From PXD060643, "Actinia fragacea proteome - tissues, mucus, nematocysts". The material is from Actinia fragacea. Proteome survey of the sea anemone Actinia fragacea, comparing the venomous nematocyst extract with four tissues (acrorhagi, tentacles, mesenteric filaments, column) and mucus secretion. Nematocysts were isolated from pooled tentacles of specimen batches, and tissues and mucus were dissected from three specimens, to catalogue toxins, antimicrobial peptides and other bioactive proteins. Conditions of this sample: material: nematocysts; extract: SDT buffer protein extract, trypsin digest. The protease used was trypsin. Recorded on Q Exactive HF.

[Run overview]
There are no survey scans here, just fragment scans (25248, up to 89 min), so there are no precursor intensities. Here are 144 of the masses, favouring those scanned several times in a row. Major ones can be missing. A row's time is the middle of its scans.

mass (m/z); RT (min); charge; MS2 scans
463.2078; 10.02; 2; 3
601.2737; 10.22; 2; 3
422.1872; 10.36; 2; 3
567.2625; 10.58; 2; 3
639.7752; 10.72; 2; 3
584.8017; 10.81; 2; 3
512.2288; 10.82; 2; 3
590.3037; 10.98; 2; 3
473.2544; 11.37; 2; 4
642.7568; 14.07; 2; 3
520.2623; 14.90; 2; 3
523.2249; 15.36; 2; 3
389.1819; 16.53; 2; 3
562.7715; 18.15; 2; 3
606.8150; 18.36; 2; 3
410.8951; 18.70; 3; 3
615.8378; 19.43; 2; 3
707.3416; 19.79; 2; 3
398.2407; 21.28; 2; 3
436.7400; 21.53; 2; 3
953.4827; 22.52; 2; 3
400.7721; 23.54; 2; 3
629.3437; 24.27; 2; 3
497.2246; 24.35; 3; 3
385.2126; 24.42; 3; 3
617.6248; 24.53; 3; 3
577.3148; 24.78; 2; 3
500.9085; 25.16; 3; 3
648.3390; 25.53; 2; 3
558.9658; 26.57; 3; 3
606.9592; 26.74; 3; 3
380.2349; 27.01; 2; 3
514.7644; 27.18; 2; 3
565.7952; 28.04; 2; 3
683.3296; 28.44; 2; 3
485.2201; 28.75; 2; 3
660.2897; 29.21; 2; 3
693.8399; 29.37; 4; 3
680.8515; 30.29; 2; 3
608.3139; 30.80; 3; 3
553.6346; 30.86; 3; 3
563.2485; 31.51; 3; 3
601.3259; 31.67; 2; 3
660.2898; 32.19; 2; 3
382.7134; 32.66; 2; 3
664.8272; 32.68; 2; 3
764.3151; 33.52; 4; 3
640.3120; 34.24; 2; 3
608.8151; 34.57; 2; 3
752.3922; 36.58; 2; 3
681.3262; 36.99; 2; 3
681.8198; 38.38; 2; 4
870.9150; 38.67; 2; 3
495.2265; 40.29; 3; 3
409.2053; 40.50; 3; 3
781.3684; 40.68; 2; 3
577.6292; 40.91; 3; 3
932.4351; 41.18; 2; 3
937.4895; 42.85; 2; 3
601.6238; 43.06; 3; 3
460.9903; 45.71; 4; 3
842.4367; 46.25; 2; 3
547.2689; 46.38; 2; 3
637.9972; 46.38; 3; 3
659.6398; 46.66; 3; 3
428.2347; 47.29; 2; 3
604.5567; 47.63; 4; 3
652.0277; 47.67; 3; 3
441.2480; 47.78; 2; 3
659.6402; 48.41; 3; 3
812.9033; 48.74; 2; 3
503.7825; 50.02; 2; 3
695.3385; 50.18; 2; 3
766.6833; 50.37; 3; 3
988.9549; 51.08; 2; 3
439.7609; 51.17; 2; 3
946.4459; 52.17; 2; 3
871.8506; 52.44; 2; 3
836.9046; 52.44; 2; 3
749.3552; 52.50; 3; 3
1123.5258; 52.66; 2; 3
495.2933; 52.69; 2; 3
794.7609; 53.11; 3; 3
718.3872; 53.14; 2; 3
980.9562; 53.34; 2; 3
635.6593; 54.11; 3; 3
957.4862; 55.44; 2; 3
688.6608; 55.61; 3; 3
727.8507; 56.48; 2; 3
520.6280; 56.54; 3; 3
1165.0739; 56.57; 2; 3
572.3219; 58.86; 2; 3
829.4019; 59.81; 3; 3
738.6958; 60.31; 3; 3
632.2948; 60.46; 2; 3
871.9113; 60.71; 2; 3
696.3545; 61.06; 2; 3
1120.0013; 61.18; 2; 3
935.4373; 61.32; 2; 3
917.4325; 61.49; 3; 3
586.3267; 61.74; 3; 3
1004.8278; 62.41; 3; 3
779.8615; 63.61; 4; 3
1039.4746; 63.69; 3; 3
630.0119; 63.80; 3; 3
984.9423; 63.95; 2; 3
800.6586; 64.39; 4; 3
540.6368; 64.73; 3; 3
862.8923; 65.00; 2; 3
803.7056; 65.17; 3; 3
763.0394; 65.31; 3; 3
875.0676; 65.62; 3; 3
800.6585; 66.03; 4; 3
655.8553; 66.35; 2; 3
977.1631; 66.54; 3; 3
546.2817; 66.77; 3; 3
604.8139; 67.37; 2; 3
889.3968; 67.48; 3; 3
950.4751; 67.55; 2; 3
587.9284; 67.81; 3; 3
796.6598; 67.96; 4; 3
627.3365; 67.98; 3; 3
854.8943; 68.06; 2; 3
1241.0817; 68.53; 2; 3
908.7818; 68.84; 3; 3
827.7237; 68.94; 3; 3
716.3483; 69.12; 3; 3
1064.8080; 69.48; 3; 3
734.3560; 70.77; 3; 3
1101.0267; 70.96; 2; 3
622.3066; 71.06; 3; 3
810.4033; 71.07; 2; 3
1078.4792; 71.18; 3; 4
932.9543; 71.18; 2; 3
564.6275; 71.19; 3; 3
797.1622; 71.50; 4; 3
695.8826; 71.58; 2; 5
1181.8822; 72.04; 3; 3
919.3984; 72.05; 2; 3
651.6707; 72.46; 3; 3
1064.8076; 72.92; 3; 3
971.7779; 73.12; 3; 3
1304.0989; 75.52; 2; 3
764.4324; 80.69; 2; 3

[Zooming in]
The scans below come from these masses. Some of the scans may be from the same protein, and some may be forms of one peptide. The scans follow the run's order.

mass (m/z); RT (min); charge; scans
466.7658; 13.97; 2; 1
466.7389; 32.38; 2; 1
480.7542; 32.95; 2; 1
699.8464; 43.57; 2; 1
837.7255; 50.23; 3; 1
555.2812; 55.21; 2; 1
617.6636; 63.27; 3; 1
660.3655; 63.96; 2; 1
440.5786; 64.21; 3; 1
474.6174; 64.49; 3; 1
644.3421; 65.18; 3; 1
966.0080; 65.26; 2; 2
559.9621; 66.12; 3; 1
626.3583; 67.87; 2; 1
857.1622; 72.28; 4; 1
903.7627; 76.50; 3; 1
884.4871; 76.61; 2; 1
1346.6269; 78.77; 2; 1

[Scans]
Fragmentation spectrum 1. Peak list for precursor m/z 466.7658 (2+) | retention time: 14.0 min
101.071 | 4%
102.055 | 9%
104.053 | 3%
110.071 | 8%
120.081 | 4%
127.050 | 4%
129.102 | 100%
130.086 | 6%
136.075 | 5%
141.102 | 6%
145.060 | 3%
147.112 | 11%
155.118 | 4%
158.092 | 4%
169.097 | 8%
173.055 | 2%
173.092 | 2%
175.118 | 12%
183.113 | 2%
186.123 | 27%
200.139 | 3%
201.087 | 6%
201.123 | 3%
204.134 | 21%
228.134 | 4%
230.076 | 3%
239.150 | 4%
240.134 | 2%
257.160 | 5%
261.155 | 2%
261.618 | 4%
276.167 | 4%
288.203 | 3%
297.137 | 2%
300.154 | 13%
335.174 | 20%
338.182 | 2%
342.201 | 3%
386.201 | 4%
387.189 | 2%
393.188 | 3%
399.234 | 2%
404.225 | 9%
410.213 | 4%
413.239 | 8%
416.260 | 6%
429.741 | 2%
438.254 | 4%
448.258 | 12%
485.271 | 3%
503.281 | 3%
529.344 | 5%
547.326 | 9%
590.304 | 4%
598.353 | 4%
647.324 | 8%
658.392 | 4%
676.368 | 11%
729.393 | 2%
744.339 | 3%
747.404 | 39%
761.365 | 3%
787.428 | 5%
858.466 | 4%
Putative peptide: GKAEVLMGK, confident
From: 60S acidic ribosomal protein P0 (LOC116299765, A0A6P8IEL0, Actinia tenebrosa)
Interpreted peaks:
129.102	y(1)-H2O
747.404	y(7)
186.123	b(2)
204.134	y(2)
335.174	y(3)
300.154	internal AEV
448.258	y(4)
147.112	y(1)
676.368	y(6)
102.055	imm. E
547.326	y(5)
413.239	internal AEVL
169.097	b(2)-NH3
130.086	y(1)-NH3
201.087	internal AE
257.160	b(3)
239.150	b(3)-H2O
858.466	y(8)-NH3
386.201	b(4)
438.254	y(8) 2+
598.353	b(6)
104.053	imm. M
485.271	b(5)
200.139	internal KA
342.201	internal EVL
240.134	b(3)-NH3
729.393	b(7)
173.092	internal AE-CO
429.741	y(8)-NH3 2+

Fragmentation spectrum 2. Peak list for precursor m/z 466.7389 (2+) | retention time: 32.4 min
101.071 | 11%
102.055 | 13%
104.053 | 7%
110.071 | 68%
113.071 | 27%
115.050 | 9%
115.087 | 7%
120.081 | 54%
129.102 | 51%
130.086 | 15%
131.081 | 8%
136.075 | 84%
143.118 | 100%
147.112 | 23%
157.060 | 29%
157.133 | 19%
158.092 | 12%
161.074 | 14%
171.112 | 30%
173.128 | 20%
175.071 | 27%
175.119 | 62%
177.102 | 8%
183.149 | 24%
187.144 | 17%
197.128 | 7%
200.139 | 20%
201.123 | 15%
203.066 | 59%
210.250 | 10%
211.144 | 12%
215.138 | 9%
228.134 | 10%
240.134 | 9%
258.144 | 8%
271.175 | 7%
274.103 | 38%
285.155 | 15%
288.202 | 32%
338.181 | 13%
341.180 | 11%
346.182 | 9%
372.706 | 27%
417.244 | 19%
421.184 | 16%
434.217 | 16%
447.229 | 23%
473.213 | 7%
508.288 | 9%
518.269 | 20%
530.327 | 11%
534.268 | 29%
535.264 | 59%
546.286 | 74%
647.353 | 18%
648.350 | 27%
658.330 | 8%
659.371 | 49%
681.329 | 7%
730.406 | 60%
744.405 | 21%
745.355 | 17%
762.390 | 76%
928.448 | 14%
Putative peptide: SDALEELR, confident
From: Bcl-2 homologous antagonist/killer (LOC116290383, A0A6P8HDY9, Actinia tenebrosa)
Interpreted peaks:
546.286	y(4)
175.119	y(1)
730.406	y(6)
203.066	b(2)
659.371	y(5)
274.103	b(3)
288.202	y(2)
175.071	a(2)
417.244	y(3)
102.055	imm. E
158.092	y(1)-NH3
271.175	y(2)-NH3

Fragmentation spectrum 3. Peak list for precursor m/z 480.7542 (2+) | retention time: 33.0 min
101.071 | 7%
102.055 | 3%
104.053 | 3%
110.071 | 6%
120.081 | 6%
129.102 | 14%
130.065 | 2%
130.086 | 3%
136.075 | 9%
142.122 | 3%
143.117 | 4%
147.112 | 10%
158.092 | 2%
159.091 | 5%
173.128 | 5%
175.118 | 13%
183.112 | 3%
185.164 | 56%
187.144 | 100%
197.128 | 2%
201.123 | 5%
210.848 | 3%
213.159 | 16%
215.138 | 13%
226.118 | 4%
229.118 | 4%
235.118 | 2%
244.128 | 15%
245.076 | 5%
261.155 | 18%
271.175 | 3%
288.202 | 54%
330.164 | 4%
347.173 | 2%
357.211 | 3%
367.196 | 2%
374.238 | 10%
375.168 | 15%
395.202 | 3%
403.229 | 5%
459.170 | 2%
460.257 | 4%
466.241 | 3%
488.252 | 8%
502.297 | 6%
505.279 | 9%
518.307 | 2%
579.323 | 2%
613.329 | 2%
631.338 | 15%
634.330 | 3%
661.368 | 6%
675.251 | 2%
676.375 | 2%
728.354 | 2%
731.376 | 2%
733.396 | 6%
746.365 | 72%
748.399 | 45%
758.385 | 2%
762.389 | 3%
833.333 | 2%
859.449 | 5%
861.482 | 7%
Putative peptide: TLDEVDLR, confident
From: Uncharacterized protein LOC116291145 (LOC116291145, A0A6P8HNC1, Actinia tenebrosa)
Interpreted peaks:
187.144	a(2)
746.365	y(6)
288.202	y(2)
631.338	y(5)
215.138	b(2)
175.118	y(1)
502.297	y(4)
201.123	internal LD-CO
245.076	internal DE
403.229	y(3)
859.449	y(7)
229.118	internal LD
330.164	b(3)
102.055	imm. E
271.175	y(2)-NH3
158.092	y(1)-NH3
459.170	internal DEVD
728.354	y(6)-H2O
197.128	b(2)-H2O
613.329	y(5)-H2O
Likely co-fragmented peptide: VLSGVMINK, charge 2, m/z 480.78; its peaks: y(1) 147.112, b(2) 213.159, y(2) 261.155, b(4) 357.211, y(3) 374.238, y(4) 505.279, y(6) 661.368, y(7) 748.399, y(8) 861.482

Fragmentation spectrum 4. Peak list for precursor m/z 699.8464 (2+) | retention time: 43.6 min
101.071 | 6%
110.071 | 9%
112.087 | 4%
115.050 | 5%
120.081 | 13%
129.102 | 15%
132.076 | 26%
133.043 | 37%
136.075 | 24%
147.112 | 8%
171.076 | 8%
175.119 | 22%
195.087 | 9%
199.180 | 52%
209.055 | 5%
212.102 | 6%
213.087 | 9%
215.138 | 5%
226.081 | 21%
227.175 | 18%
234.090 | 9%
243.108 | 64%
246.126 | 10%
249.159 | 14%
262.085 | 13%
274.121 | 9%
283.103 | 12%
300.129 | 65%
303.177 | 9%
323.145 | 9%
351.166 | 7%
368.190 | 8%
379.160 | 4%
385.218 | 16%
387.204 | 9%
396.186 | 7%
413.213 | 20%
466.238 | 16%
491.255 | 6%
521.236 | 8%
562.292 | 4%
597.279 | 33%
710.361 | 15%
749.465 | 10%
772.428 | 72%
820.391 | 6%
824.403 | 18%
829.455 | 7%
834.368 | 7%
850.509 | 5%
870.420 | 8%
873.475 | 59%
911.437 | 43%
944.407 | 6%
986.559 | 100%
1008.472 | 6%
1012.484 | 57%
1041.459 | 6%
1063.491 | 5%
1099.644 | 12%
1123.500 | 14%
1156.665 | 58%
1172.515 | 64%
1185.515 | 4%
Putative peptide: LLC[+57.0215]TSNIMYQR, confident
From: Uncharacterized protein LOC116288368 (LOC116288368, A0A6P8HEE9, Actinia tenebrosa)
Interpreted peaks:
1172.515	y(9)
1012.484	y(8)
199.180	a(2)
911.437	y(7)
133.043	imm. C(cam)
597.279	y(4)
136.075	imm. Y
175.119	y(1)
227.175	b(2)
824.403	y(6)
466.238	y(3)
710.361	y(5)
387.204	b(3)
303.177	y(2)
101.071	imm. Q
112.087	imm. R-NH3

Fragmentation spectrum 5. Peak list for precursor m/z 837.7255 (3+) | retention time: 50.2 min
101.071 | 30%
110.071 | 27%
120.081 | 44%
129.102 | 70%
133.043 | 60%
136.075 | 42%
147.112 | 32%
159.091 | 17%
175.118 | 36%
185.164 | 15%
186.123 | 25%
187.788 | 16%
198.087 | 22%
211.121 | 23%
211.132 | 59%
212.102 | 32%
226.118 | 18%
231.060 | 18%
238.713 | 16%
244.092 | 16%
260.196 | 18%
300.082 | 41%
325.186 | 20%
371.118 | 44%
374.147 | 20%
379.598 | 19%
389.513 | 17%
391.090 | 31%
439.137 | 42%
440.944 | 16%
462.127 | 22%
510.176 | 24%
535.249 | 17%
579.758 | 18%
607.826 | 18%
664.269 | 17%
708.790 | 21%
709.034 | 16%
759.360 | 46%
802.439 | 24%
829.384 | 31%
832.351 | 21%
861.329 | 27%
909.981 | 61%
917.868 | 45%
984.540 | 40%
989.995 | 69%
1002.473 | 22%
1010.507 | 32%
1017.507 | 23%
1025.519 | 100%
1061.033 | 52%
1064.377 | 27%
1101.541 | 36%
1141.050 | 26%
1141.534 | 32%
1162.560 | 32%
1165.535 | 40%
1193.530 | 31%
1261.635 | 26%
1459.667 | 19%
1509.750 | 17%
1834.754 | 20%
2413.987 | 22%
Putative peptide: DDC[+57.0215]AAC[+57.0215]SQRPQVLAFSENTTLK, fairly confident
From: NEDD8-activating enzyme E1 catalytic subunit (LOC116300406, A0A6P8ICA6, Actinia tenebrosa)
Interpreted peaks:
1025.519	y(18) 2+
129.102	y(1)-H2O
989.995	y(17) 2+
909.981	y(16) 2+
133.043	imm. C(cam)
1061.033	y(19) 2+
120.081	imm. F
147.112	y(1)
1010.507	y(9)
391.090	b(3)
101.071	imm. Q
1064.377	b(9)
1141.050	y(20) 2+
802.439	y(14) 2+
462.127	b(4)
325.186	internal PQV
231.060	b(2)
260.196	y(2)

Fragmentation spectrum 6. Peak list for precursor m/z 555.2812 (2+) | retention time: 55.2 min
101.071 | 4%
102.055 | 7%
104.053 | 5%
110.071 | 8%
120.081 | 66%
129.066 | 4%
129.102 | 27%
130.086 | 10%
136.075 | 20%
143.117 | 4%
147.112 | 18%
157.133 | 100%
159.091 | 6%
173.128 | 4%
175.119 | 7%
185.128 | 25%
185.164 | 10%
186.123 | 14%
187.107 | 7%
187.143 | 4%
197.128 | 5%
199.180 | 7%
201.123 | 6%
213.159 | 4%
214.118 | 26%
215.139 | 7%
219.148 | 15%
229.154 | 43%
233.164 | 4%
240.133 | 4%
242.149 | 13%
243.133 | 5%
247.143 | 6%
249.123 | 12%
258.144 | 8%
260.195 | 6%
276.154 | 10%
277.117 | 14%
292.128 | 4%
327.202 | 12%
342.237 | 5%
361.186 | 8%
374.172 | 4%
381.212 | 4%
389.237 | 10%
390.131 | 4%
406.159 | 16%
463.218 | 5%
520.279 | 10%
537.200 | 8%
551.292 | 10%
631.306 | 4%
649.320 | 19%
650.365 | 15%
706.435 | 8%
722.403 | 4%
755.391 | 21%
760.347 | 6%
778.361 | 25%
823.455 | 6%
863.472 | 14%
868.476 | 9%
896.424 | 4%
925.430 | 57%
Putative peptide: AIFEEMLEK, confident
From: Uncharacterized protein LOC116291145 (LOC116291145, A0A6P8HNC1, Actinia tenebrosa)
Interpreted peaks:
157.133	a(2)
120.081	imm. F
925.430	y(7)
129.102	y(1)-H2O
778.361	y(6)
185.128	b(2)
649.320	y(5)
147.112	y(1)
406.159	internal FEE
277.117	internal FE
249.123	internal FE-CO
389.237	y(3)
276.154	y(2)
520.279	y(4)
130.086	y(1)-NH3
258.144	y(2)-H2O
537.200	internal FEEM
102.055	imm. E
215.139	internal LE-CO
760.347	y(6)-H2O
104.053	imm. M
463.218	y(7) 2+
243.133	internal LE
631.306	y(5)-H2O
374.172	internal EML
390.131	internal EEM

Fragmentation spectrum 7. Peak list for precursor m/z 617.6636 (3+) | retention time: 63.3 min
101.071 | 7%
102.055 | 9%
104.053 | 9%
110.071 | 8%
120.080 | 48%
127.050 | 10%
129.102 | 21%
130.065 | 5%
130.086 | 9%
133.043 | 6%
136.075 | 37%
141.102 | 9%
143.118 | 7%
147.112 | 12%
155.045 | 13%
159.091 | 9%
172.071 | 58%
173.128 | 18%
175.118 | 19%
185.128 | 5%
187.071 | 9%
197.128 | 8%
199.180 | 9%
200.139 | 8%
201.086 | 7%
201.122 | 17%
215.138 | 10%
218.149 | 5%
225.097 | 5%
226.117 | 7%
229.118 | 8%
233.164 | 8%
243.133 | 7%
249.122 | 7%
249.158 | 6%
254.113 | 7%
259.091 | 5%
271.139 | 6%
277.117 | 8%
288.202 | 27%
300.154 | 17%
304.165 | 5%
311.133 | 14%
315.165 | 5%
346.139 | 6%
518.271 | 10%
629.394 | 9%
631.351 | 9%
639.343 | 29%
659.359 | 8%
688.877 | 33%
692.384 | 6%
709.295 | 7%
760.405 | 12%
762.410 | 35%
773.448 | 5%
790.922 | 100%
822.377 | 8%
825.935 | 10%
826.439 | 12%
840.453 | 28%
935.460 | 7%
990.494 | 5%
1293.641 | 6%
Putative peptide: GNVGFVFTREDLVEIR, confident
From: 60S acidic ribosomal protein P0 (LOC116299765, A0A6P8IEL0, Actinia tenebrosa)
Interpreted peaks:
790.922	y(13) 2+
172.071	b(2)
120.080	imm. F
762.410	y(12) 2+
688.877	y(11) 2+
639.343	y(10) 2+
840.453	y(14) 2+
288.202	y(2)
175.118	y(1)
201.122	internal DL-CO
311.133	b(4)-NH3
155.045	b(2)-NH3
215.138	internal EI-CO
102.055	imm. E
629.394	y(5)
229.118	internal DL
249.122	internal FT
254.113	b(3)-NH3
243.133	internal EI
271.139	b(3)
304.165	internal VGF

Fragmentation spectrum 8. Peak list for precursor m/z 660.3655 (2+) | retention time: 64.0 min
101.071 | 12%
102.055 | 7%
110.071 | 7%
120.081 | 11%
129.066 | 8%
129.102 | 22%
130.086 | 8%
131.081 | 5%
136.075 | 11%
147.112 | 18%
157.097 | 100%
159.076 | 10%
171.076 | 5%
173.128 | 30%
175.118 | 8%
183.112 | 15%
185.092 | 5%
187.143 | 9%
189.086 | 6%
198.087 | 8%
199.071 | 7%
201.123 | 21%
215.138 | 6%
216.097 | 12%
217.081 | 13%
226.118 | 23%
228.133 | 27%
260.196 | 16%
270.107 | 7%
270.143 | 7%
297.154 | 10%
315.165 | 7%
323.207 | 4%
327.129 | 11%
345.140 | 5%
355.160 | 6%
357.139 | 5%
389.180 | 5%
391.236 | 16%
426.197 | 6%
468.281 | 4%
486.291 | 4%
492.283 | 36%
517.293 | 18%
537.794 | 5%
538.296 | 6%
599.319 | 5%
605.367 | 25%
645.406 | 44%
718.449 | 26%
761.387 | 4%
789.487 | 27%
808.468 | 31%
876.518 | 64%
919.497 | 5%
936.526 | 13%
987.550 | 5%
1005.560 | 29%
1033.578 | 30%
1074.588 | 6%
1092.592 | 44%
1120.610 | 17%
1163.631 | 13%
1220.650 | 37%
Putative peptide: VGASESALLTMLK, confident
From: 60S acidic ribosomal protein P0 (LOC116299765, A0A6P8IEL0, Actinia tenebrosa)
Interpreted peaks:
157.097	b(2)
876.518	y(8)
1092.592	y(10)
1220.650	y(12)
492.283	y(4)
1005.560	y(9)
228.133	b(3)
789.487	y(7)
718.449	y(6)
605.367	y(5)
129.102	a(2)
147.112	y(1)
260.196	y(2)
391.236	y(3)
1163.631	y(11)
217.081	internal SE
101.071	internal GA-CO
216.097	internal GAS
297.154	b(4)-H2O
159.076	internal AS
187.143	internal LT-CO
130.086	y(1)-NH3
198.087	internal GAS-H2O
129.066	internal GA
199.071	internal SE-H2O
102.055	imm. E
315.165	b(4)
1074.588	y(10)-H2O
426.197	b(5)-H2O
189.086	internal SE-CO
538.296	y(10)-H2O 2+ 13C
215.138	internal LT
537.794	y(10)-H2O 2+
987.550	y(9)-H2O
131.081	internal AS-CO
345.140	internal GASE

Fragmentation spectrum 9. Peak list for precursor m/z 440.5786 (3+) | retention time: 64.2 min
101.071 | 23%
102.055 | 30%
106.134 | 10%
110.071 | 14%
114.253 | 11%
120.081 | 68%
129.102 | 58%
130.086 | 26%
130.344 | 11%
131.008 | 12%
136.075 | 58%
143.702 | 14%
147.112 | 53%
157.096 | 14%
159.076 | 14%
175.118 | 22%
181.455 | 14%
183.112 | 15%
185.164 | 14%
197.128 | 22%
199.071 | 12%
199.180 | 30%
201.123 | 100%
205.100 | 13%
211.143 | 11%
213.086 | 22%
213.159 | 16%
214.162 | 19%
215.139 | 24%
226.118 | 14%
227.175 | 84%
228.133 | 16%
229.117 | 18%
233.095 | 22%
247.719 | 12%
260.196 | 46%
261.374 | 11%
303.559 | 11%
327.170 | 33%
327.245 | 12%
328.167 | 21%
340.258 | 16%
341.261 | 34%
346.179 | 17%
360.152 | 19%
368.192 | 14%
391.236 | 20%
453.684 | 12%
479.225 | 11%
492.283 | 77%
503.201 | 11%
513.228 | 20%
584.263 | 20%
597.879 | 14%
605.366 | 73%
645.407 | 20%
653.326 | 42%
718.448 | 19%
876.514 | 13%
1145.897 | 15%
Same neutral mass as scan 8, at another charge and at about the same time. The peaks in common include that scan's b(3), y(1), y(2), y(3), y(4), y(5), y(6) and y(8).
Putative peptide: VGASESALLTMLK, confident
From: 60S acidic ribosomal protein P0 (LOC116299765, A0A6P8IEL0, Actinia tenebrosa)
Interpreted peaks:
492.283	y(4)
605.366	y(5)
129.102	a(2)
147.112	y(1)
260.196	y(2)
102.055	imm. E
130.086	y(1)-NH3
328.167	internal LTM-H2O
391.236	y(3)
513.228	b(6)-H2O
584.263	b(7)-H2O
718.448	y(6)
346.179	internal LTM
228.133	b(3)
157.096	b(2)
876.514	y(8)

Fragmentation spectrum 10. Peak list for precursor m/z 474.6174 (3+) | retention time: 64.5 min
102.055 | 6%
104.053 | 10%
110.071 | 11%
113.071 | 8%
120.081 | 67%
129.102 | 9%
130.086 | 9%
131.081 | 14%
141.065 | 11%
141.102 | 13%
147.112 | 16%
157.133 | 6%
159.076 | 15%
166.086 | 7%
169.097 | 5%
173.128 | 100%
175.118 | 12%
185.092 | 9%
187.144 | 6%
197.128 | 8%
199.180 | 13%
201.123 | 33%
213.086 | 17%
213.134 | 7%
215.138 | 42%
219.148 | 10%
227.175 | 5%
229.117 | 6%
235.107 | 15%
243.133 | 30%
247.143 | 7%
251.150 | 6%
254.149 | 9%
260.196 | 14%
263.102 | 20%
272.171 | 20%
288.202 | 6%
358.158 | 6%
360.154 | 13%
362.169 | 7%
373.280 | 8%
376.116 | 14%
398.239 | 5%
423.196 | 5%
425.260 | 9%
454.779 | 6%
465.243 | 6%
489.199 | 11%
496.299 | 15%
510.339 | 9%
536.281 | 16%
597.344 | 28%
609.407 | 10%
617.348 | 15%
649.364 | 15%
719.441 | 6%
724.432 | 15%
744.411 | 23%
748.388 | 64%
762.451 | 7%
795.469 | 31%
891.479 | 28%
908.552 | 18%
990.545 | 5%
Putative peptide: GTIEILADVHLIK, confident
From: 60S acidic ribosomal protein P0 (LOC116299765, A0A6P8IEL0, Actinia tenebrosa)
Interpreted peaks:
795.469	y(7)
908.552	y(8)
147.112	y(1)
159.076	b(2)
724.432	y(6)
260.196	y(2)
131.081	a(2)
110.071	imm. H
141.065	b(2)-H2O
609.407	y(5)
510.339	y(4)
254.149	b(3)-H2O
129.102	y(1)-H2O
130.086	y(1)-NH3
373.280	y(3)
102.055	imm. E
465.243	internal DVHL
187.144	y(3) 2+
454.779	y(8) 2+
398.239	y(7) 2+
423.196	internal ADVH
Likely co-fragmented peptide: APDFVFFTAHLR, charge 3, m/z 474.25; its peaks: b(2) 169.097, y(1) 175.118, y(2) 288.202, y(3) 425.260, y(4) 496.299, y(5) 597.344, y(6) 744.411, y(7) 891.479, y(8) 990.545

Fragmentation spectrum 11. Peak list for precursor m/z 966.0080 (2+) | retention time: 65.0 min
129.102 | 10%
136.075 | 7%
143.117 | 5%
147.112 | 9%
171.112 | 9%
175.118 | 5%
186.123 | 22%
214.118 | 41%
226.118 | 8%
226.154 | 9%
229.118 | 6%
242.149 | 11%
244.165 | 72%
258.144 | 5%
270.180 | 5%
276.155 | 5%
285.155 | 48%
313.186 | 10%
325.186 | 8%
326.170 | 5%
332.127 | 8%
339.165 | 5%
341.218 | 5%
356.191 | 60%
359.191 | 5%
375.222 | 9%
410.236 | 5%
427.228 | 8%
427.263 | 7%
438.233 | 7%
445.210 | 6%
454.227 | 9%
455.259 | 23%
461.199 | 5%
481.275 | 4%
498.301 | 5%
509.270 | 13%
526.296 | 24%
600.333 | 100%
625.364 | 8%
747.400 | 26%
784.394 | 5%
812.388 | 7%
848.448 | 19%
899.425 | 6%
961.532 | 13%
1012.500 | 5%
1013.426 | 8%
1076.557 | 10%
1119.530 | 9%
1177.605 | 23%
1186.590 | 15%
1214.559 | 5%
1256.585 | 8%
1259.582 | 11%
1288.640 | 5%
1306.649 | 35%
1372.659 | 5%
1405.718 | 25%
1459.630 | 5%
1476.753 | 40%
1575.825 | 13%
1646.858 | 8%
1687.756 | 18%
Putative peptide: NVAAVAVETDITFPQVEK, confident
From: 60S acidic ribosomal protein P0 (LOC116299765, A0A6P8IEL0, Actinia tenebrosa)
Interpreted peaks:
600.333	y(5)
356.191	b(4)
285.155	b(3)
214.118	b(2)
1476.753	y(13)
1306.649	y(11)
747.400	y(6)
1405.718	y(12)
526.296	b(6)
455.259	b(5)
1177.605	y(10)
186.123	a(2)
848.448	y(7)
1575.825	y(14)
509.270	b(6)-NH3
961.532	y(8)
242.149	internal VAA
129.102	y(1)-H2O
313.186	internal AAVA
1076.557	y(9)
454.227	internal PQVE
147.112	y(1)
375.222	y(3)
171.112	internal VA
1646.858	y(15)
625.364	b(7)
325.186	internal PQV
226.118	internal PQ
438.233	b(5)-NH3
427.263	a(5)
229.118	internal VE
270.180	internal VAV
276.155	y(2)
258.144	y(2)-H2O
339.165	b(4)-NH3
341.218	internal VAAV
1288.640	y(11)-H2O
498.301	a(6)
143.117	internal VA-CO

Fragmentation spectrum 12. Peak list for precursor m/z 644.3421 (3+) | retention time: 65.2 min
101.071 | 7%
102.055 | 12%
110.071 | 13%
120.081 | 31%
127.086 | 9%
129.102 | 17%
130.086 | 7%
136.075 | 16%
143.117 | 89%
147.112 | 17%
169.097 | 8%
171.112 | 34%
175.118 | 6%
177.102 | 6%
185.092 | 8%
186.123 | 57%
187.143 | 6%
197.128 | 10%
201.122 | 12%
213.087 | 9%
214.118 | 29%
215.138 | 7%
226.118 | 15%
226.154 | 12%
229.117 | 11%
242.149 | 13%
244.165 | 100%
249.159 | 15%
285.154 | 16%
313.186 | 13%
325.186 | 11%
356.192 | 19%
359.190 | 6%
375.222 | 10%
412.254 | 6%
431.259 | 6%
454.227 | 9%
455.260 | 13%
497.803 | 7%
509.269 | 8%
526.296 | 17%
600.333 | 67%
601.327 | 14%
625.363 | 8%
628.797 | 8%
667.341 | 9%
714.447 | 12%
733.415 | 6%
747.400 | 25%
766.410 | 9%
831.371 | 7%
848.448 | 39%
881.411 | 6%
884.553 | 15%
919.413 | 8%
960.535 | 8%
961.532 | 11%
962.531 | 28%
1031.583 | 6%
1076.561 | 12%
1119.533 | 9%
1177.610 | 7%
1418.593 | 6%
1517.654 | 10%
Same neutral mass as scan 11, at another charge and at about the same time. Shared peaks include scan 11's y(1), y(3), y(5), y(6), y(7), y(8), y(9) and y(10).
Putative peptide: NVAAVAVETDITFPQVEK, confident
From: 60S acidic ribosomal protein P0 (LOC116299765, A0A6P8IEL0, Actinia tenebrosa)
Interpreted peaks:
600.333	y(5)
186.123	a(2)
848.448	y(7)
120.081	imm. F
214.118	b(2)
747.400	y(6)
356.192	b(4)
129.102	y(1)-H2O
526.296	b(6)
147.112	y(1)
285.154	b(3)
313.186	internal AAVA
242.149	internal VAA
455.260	b(5)
102.055	imm. E
1076.561	y(9)
325.186	internal PQV
961.532	y(8)
375.222	y(3)
454.227	internal PQVE
509.269	b(6)-NH3
625.363	b(7)
101.071	imm. Q
130.086	y(1)-NH3
1177.610	y(10)

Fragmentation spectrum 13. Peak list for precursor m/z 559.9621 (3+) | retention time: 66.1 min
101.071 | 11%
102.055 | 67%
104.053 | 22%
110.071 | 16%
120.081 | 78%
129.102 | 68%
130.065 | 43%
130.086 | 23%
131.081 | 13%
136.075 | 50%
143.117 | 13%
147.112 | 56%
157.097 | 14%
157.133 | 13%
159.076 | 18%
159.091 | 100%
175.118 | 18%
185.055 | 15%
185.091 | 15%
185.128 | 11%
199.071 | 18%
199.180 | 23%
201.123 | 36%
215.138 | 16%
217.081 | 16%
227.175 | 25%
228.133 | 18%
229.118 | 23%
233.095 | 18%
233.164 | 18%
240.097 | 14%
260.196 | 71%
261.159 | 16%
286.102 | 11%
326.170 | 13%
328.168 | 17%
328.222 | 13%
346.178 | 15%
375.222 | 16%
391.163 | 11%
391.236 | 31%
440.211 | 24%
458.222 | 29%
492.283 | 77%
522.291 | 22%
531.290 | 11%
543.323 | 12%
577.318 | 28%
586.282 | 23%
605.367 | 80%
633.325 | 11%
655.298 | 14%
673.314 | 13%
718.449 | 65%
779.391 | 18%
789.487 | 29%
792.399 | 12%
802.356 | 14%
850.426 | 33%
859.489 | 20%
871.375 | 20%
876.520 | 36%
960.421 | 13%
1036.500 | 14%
Against scan 8, the neutral mass is about 358.15 Da heavier. Shared peaks include that scan's y(1), y(2), y(3), y(4), y(5), y(6), y(7) and y(8). Moved by the same mass: scan 8's b(3) to 586.282 (b(6) here), b(4) to 673.314 (b(7) here).
Putative peptide: DDKVGASESALLTMLK, confident
From: 60S acidic ribosomal protein P0 (LOC116299765, A0A6P8IEL0, Actinia tenebrosa)
Interpreted peaks:
605.367	y(5)
492.283	y(4)
260.196	y(2)
129.102	y(1)-H2O
102.055	imm. E
718.449	y(6)
147.112	y(1)
876.520	y(8)
391.236	y(3)
458.222	b(4)
789.487	y(7)
440.211	b(4)-H2O
586.282	b(6)
130.086	y(1)-NH3
104.053	imm. M
859.489	y(8)-NH3
871.375	b(9)-H2O
228.133	internal VGA
328.168	internal LTM-H2O
346.178	internal LTM
802.356	b(8)
655.298	b(7)-H2O
960.421	b(10)
328.222	internal LLT
673.314	b(7)

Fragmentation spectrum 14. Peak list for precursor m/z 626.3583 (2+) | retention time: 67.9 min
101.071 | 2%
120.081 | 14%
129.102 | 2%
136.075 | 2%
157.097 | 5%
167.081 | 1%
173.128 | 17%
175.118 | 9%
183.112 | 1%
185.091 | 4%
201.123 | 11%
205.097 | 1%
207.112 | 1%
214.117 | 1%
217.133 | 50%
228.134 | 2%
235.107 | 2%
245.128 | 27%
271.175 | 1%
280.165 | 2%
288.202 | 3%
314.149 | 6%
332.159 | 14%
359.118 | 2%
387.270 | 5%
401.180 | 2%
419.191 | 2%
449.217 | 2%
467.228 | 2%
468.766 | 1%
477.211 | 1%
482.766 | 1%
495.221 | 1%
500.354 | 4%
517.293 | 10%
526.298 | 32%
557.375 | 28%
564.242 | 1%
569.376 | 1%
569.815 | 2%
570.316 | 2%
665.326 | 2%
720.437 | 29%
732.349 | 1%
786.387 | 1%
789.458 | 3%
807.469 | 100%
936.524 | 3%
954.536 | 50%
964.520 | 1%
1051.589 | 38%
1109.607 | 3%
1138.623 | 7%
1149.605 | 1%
Putative peptide: ISPFSYGLVLR, confident
From: 60S acidic ribosomal protein P0 (LOC116299765, A0A6P8IEL0, Actinia tenebrosa)
Interpreted peaks:
807.469	y(7)
954.536	y(8)
217.133	internal PF-CO
1051.589	y(9)
526.298	y(9) 2+
720.437	y(6)
557.375	y(5)
245.128	internal PF
173.128	a(2)
120.081	imm. F
332.159	internal SPF
201.123	b(2)
517.293	y(9)-H2O 2+
175.118	y(1)
1138.623	y(10)
314.149	internal SPF-H2O
387.270	y(3)
157.097	internal SP-CO
500.354	y(4)
185.091	internal SP
288.202	y(2)
789.458	y(7)-H2O
936.524	y(8)-H2O
136.075	imm. Y
235.107	internal FS
570.316	y(10) 2+ 13C
280.165	b(3)-H2O
419.191	internal SPFS
569.815	y(10) 2+
665.326	internal PFSYGL
207.112	internal FS-CO
183.112	b(2)-H2O
271.175	y(2)-NH3
167.081	internal SP-H2O
495.221	internal PFSY
468.766	y(8)-H2O 2+

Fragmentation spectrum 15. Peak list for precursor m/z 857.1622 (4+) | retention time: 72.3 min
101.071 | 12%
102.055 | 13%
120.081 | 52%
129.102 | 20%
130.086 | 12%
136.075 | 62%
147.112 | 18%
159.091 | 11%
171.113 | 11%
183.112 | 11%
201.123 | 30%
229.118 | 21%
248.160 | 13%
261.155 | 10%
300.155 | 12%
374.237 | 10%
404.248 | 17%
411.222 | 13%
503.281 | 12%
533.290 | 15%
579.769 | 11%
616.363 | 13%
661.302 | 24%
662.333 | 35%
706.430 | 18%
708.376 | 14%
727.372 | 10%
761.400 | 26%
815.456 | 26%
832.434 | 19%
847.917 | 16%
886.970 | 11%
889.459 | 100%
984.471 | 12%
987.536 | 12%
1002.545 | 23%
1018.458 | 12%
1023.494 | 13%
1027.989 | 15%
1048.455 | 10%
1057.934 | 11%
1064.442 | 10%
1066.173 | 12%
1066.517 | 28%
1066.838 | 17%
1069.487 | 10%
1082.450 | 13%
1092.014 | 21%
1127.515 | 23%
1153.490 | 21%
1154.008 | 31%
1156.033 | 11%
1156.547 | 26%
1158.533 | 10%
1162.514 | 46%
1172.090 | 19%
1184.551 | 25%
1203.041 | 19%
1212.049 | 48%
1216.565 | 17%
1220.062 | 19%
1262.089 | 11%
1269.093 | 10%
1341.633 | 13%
Putative peptide: EVEEAGGHC[+57.0215]LPC[+57.0215]VVDIRDESAVIGAVEEGVTK via the M+1 peak, fairly confident
From: Hydroxysteroid dehydrogenase-like protein 2 (LOC116299747, A0A6P8IDJ4, Actinia tenebrosa)
Interpreted peaks:
889.459	y(9)
1212.049	b(22) 2+
1162.514	b(21) 2+
662.333	y(6)
1154.008	b(21)-NH3 2+
201.123	a(2)
761.400	y(7)
1002.545	y(10)
229.118	b(2)
129.102	y(1)-H2O
1172.090	y(22) 2+
1203.041	b(22)-H2O 2+
832.434	y(8)
147.112	y(1)
404.248	y(4)
533.290	y(5)
248.160	y(2)
102.055	a(1)
1082.450	b(10)
300.155	internal AVE
130.086	y(1)-NH3
1066.173	y(30) 3+
171.113	internal AV
886.970	y(17) 2+
1064.442	b(10)-H2O

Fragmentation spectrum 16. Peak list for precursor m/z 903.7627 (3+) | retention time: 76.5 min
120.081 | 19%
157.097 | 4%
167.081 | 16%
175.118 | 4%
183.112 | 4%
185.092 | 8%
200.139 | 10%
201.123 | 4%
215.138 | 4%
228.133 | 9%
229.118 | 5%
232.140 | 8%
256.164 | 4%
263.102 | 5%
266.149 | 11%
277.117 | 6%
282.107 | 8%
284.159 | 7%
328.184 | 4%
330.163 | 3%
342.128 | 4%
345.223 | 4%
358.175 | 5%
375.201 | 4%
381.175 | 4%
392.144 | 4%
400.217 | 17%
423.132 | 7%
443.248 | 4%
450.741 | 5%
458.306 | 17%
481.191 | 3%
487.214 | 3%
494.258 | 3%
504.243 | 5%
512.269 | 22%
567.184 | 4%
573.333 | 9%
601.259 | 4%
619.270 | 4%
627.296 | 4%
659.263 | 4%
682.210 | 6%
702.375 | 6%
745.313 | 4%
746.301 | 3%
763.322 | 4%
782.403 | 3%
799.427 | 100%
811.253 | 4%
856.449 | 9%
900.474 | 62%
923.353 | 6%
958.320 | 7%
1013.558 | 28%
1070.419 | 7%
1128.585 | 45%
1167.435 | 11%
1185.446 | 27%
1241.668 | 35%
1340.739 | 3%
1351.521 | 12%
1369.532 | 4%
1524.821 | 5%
Putative peptide: QVFEDGSC[+57.0215]FDPSVLDITPEDLLGR, confident
From: 60S acidic ribosomal protein P0 (LOC116299765, A0A6P8IEL0, Actinia tenebrosa)
Interpreted peaks:
799.427	y(7)
900.474	y(8)
1128.585	y(10)
1241.668	y(11)
1013.558	y(9)
1185.446	b(10)
512.269	internal PSVLD
120.081	imm. F
458.306	y(4)
400.217	y(7) 2+
167.081	internal PS-H2O
1351.521	b(12)-H2O
1167.435	b(10)-H2O
266.149	internal PSV-H2O
200.139	a(2)
228.133	b(2)
573.333	y(5)
185.092	internal PS
232.140	y(2)
423.132	internal C[+57.0215]FD
284.159	internal PSV
1070.419	b(9)
277.117	internal FE
702.375	y(6)
923.353	b(8)
229.118	internal LD
358.175	b(3)-NH3
263.102	internal FD
1524.821	y(14)
450.741	y(8) 2+
504.243	b(4)
157.097	internal PS-CO
659.263	b(6)-NH3
443.248	internal LDIT
763.322	b(7)
375.201	b(3)
601.259	b(5)-H2O
175.118	y(1)
745.313	b(7)-H2O
201.123	internal LD-CO
342.128	internal PED
345.223	y(3)
619.270	b(5)
392.144	internal FED
1369.532	b(12)
328.184	internal VLD
215.138	internal IT
746.301	b(7)-NH3
1340.739	y(12)
330.163	internal DIT
782.403	y(7)-NH3
487.214	b(4)-NH3

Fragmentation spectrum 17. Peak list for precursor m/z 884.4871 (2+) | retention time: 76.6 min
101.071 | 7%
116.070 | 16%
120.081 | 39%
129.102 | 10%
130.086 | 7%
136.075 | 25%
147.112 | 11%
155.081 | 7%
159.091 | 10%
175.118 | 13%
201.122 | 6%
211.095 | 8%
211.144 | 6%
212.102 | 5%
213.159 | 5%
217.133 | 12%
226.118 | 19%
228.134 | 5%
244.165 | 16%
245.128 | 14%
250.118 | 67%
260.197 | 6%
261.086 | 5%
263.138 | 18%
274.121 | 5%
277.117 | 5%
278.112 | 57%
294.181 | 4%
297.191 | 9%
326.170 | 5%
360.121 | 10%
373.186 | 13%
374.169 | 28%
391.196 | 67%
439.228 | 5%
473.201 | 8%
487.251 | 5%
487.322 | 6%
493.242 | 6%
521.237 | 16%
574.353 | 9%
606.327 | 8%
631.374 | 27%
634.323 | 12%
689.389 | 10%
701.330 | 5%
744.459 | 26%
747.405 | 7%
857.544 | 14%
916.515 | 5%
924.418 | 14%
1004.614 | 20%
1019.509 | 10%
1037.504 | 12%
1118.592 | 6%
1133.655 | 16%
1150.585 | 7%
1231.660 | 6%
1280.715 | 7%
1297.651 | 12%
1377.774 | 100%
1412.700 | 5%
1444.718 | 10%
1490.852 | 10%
Putative peptide: NYLPFEFILGSGAVIK, confident
From: peptidylprolyl isomerase (LOC116290140, A0A6P8HK74, Actinia tenebrosa)
Interpreted peaks:
1377.774	y(13)
250.118	a(2)
391.196	b(3)
278.112	b(2)
120.081	imm. F
374.169	b(3)-NH3
631.374	y(7)
744.459	y(8)
136.075	imm. Y
1004.614	y(10)
521.237	internal PFEF
1133.655	y(11)
245.128	internal PF
857.544	y(9)
373.186	b(3)-H2O
217.133	internal PF-CO
634.323	internal PFEFI
147.112	y(1)
689.389	y(13) 2+
1490.852	y(14)
129.102	y(1)-H2O
574.353	y(6)
130.086	y(1)-NH3
747.405	internal PFEFIL
1280.715	y(12)
260.197	y(2)
211.144	internal LP
487.322	y(5)
277.117	internal FE
228.134	internal GAV
261.086	b(2)-NH3
213.159	internal VI
487.251	internal LPFE
Likely co-fragmented peptide: GPGLFFILPC[+57.0215]IDTYR, charge 2, m/z 884.96; its peaks: b(2) 155.081, y(1) 175.118, b(3) 212.102, y(3) 439.228, y(7) 924.418, y(8) 1037.504, y(9) 1150.585, y(10) 1297.651, y(11) 1444.718

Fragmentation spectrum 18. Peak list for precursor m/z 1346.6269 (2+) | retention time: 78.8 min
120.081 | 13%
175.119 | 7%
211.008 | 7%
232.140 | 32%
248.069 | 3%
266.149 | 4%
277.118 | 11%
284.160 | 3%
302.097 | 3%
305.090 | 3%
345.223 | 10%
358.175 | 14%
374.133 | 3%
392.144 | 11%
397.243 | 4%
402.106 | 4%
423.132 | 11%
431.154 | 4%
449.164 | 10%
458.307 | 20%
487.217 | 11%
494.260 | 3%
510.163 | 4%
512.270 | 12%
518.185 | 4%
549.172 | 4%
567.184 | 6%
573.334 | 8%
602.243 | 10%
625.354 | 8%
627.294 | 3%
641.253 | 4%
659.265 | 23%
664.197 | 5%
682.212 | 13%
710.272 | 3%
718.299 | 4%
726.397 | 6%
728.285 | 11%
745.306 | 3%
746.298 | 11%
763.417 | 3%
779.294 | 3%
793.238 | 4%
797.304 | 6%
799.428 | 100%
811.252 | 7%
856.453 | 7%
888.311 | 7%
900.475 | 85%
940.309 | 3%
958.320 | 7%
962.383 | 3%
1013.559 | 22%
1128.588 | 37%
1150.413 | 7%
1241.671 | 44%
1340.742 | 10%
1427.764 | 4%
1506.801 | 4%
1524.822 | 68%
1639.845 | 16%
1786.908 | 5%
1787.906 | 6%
Relative to scan 16, this peptide measures about 17.03 Da lighter. The peaks in common include that scan's y(5), y(7), y(8), y(9), y(10), y(11), y(12) and y(14). Moved by the same mass: scan 16's b(3) to 358.175, b(4) to 487.217, b(5) to 602.243, b(7) to 746.298.
Putative peptide: [-17.0265]-QVFEDGSC[+57.0215]FDPSVLDITPEDLLGR, confident
From: 60S acidic ribosomal protein P0 (LOC116299765, A0A6P8IEL0, Actinia tenebrosa)
Interpreted peaks:
799.428	y(7)
900.475	y(8)
1524.822	y(14)
1241.671	y(11)
1128.588	y(10)
232.140	y(2)
659.265	b(6)
1013.559	y(9)
458.307	y(4)
1639.845	y(15)
358.175	b(3)
120.081	imm. F
512.270	internal PSVLD
423.132	internal C[+57.0215]FD
728.285	b(7)-H2O
392.144	internal FED
277.118	internal FE
487.217	b(4)
746.298	b(7)
1340.742	y(12)
345.223	y(3)
602.243	b(5)
449.164	internal FEDG
573.334	y(5)
625.354	internal PSVLDI
175.119	y(1)
888.311	b(8)-H2O
1150.413	b(10)-H2O
1787.906	y(16) 13C
1786.908	y(16)
718.299	a(7)
1427.764	y(13)
641.253	b(6)-H2O
510.163	internal SC[+57.0215]FD
397.243	internal PSVL
1506.801	y(14)-H2O
266.149	internal PSV-H2O
284.160	internal PSV
374.133	internal FED-H2O
302.097	internal EDG
305.090	internal GSC[+57.0215]
248.069	internal SC[+57.0215]

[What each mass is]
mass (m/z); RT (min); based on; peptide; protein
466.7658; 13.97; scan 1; GKAEVLMGK; 60S acidic ribosomal protein P0 (A0A6P8IEL0)
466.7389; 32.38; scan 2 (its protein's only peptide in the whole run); SDALEELR; Bcl-2 homologous antagonist/killer (A0A6P8HDY9) (rests on one peptide)
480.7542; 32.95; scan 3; TLDEVDLR; Uncharacterized protein LOC116291145 (A0A6P8HNC1)
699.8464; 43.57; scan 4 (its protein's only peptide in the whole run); LLC[+57.0215]TSNIMYQR; Uncharacterized protein LOC116288368 (A0A6P8HEE9) (rests on one peptide)
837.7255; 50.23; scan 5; DDC[+57.0215]AAC[+57.0215]SQRPQVLAFSENTTLK; NEDD8-activating enzyme E1 catalytic subunit (A0A6P8ICA6)
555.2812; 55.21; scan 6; AIFEEMLEK; Uncharacterized protein LOC116291145 (A0A6P8HNC1)
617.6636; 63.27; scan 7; GNVGFVFTREDLVEIR; 60S acidic ribosomal protein P0 (A0A6P8IEL0)
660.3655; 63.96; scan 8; VGASESALLTMLK; 60S acidic ribosomal protein P0 (A0A6P8IEL0)
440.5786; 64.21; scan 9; VGASESALLTMLK; 60S acidic ribosomal protein P0 (A0A6P8IEL0)
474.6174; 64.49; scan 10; GTIEILADVHLIK; 60S acidic ribosomal protein P0 (A0A6P8IEL0)
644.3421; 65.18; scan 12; NVAAVAVETDITFPQVEK; 60S acidic ribosomal protein P0 (A0A6P8IEL0)
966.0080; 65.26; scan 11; NVAAVAVETDITFPQVEK; 60S acidic ribosomal protein P0 (A0A6P8IEL0)
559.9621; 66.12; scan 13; DDKVGASESALLTMLK; 60S acidic ribosomal protein P0 (A0A6P8IEL0)
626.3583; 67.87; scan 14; ISPFSYGLVLR; 60S acidic ribosomal protein P0 (A0A6P8IEL0)
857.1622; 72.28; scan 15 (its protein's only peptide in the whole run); EVEEAGGHC[+57.0215]LPC[+57.0215]VVDIRDESAVIGAVEEGVTK via the M+1 peak; Hydroxysteroid dehydrogenase-like protein 2 (A0A6P8IDJ4) (rests on one peptide)
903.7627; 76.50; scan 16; QVFEDGSC[+57.0215]FDPSVLDITPEDLLGR; 60S acidic ribosomal protein P0 (A0A6P8IEL0)
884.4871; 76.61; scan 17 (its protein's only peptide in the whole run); NYLPFEFILGSGAVIK; peptidylprolyl isomerase (A0A6P8HK74) (rests on one peptide)
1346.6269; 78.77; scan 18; [-17.0265]-QVFEDGSC[+57.0215]FDPSVLDITPEDLLGR; 60S acidic ribosomal protein P0 (A0A6P8IEL0)

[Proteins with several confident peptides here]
- Scans 1, 7, 8, 9, 10, 11, 12, 13, 14, 16 and 18: 8 peptides of 60S acidic ribosomal protein P0 (LOC116299765, A0A6P8IEL0, Actinia tenebrosa). These scans cover residues 49-57, 84-99, 150-162, 164-214 and 247-264 of its 317 residues.
- Scans 3 and 6: 2 peptides of Uncharacterized protein LOC116291145 (LOC116291145, A0A6P8HNC1, Actinia tenebrosa). These scans cover residues 155-162 and 236-244 of its 303 residues.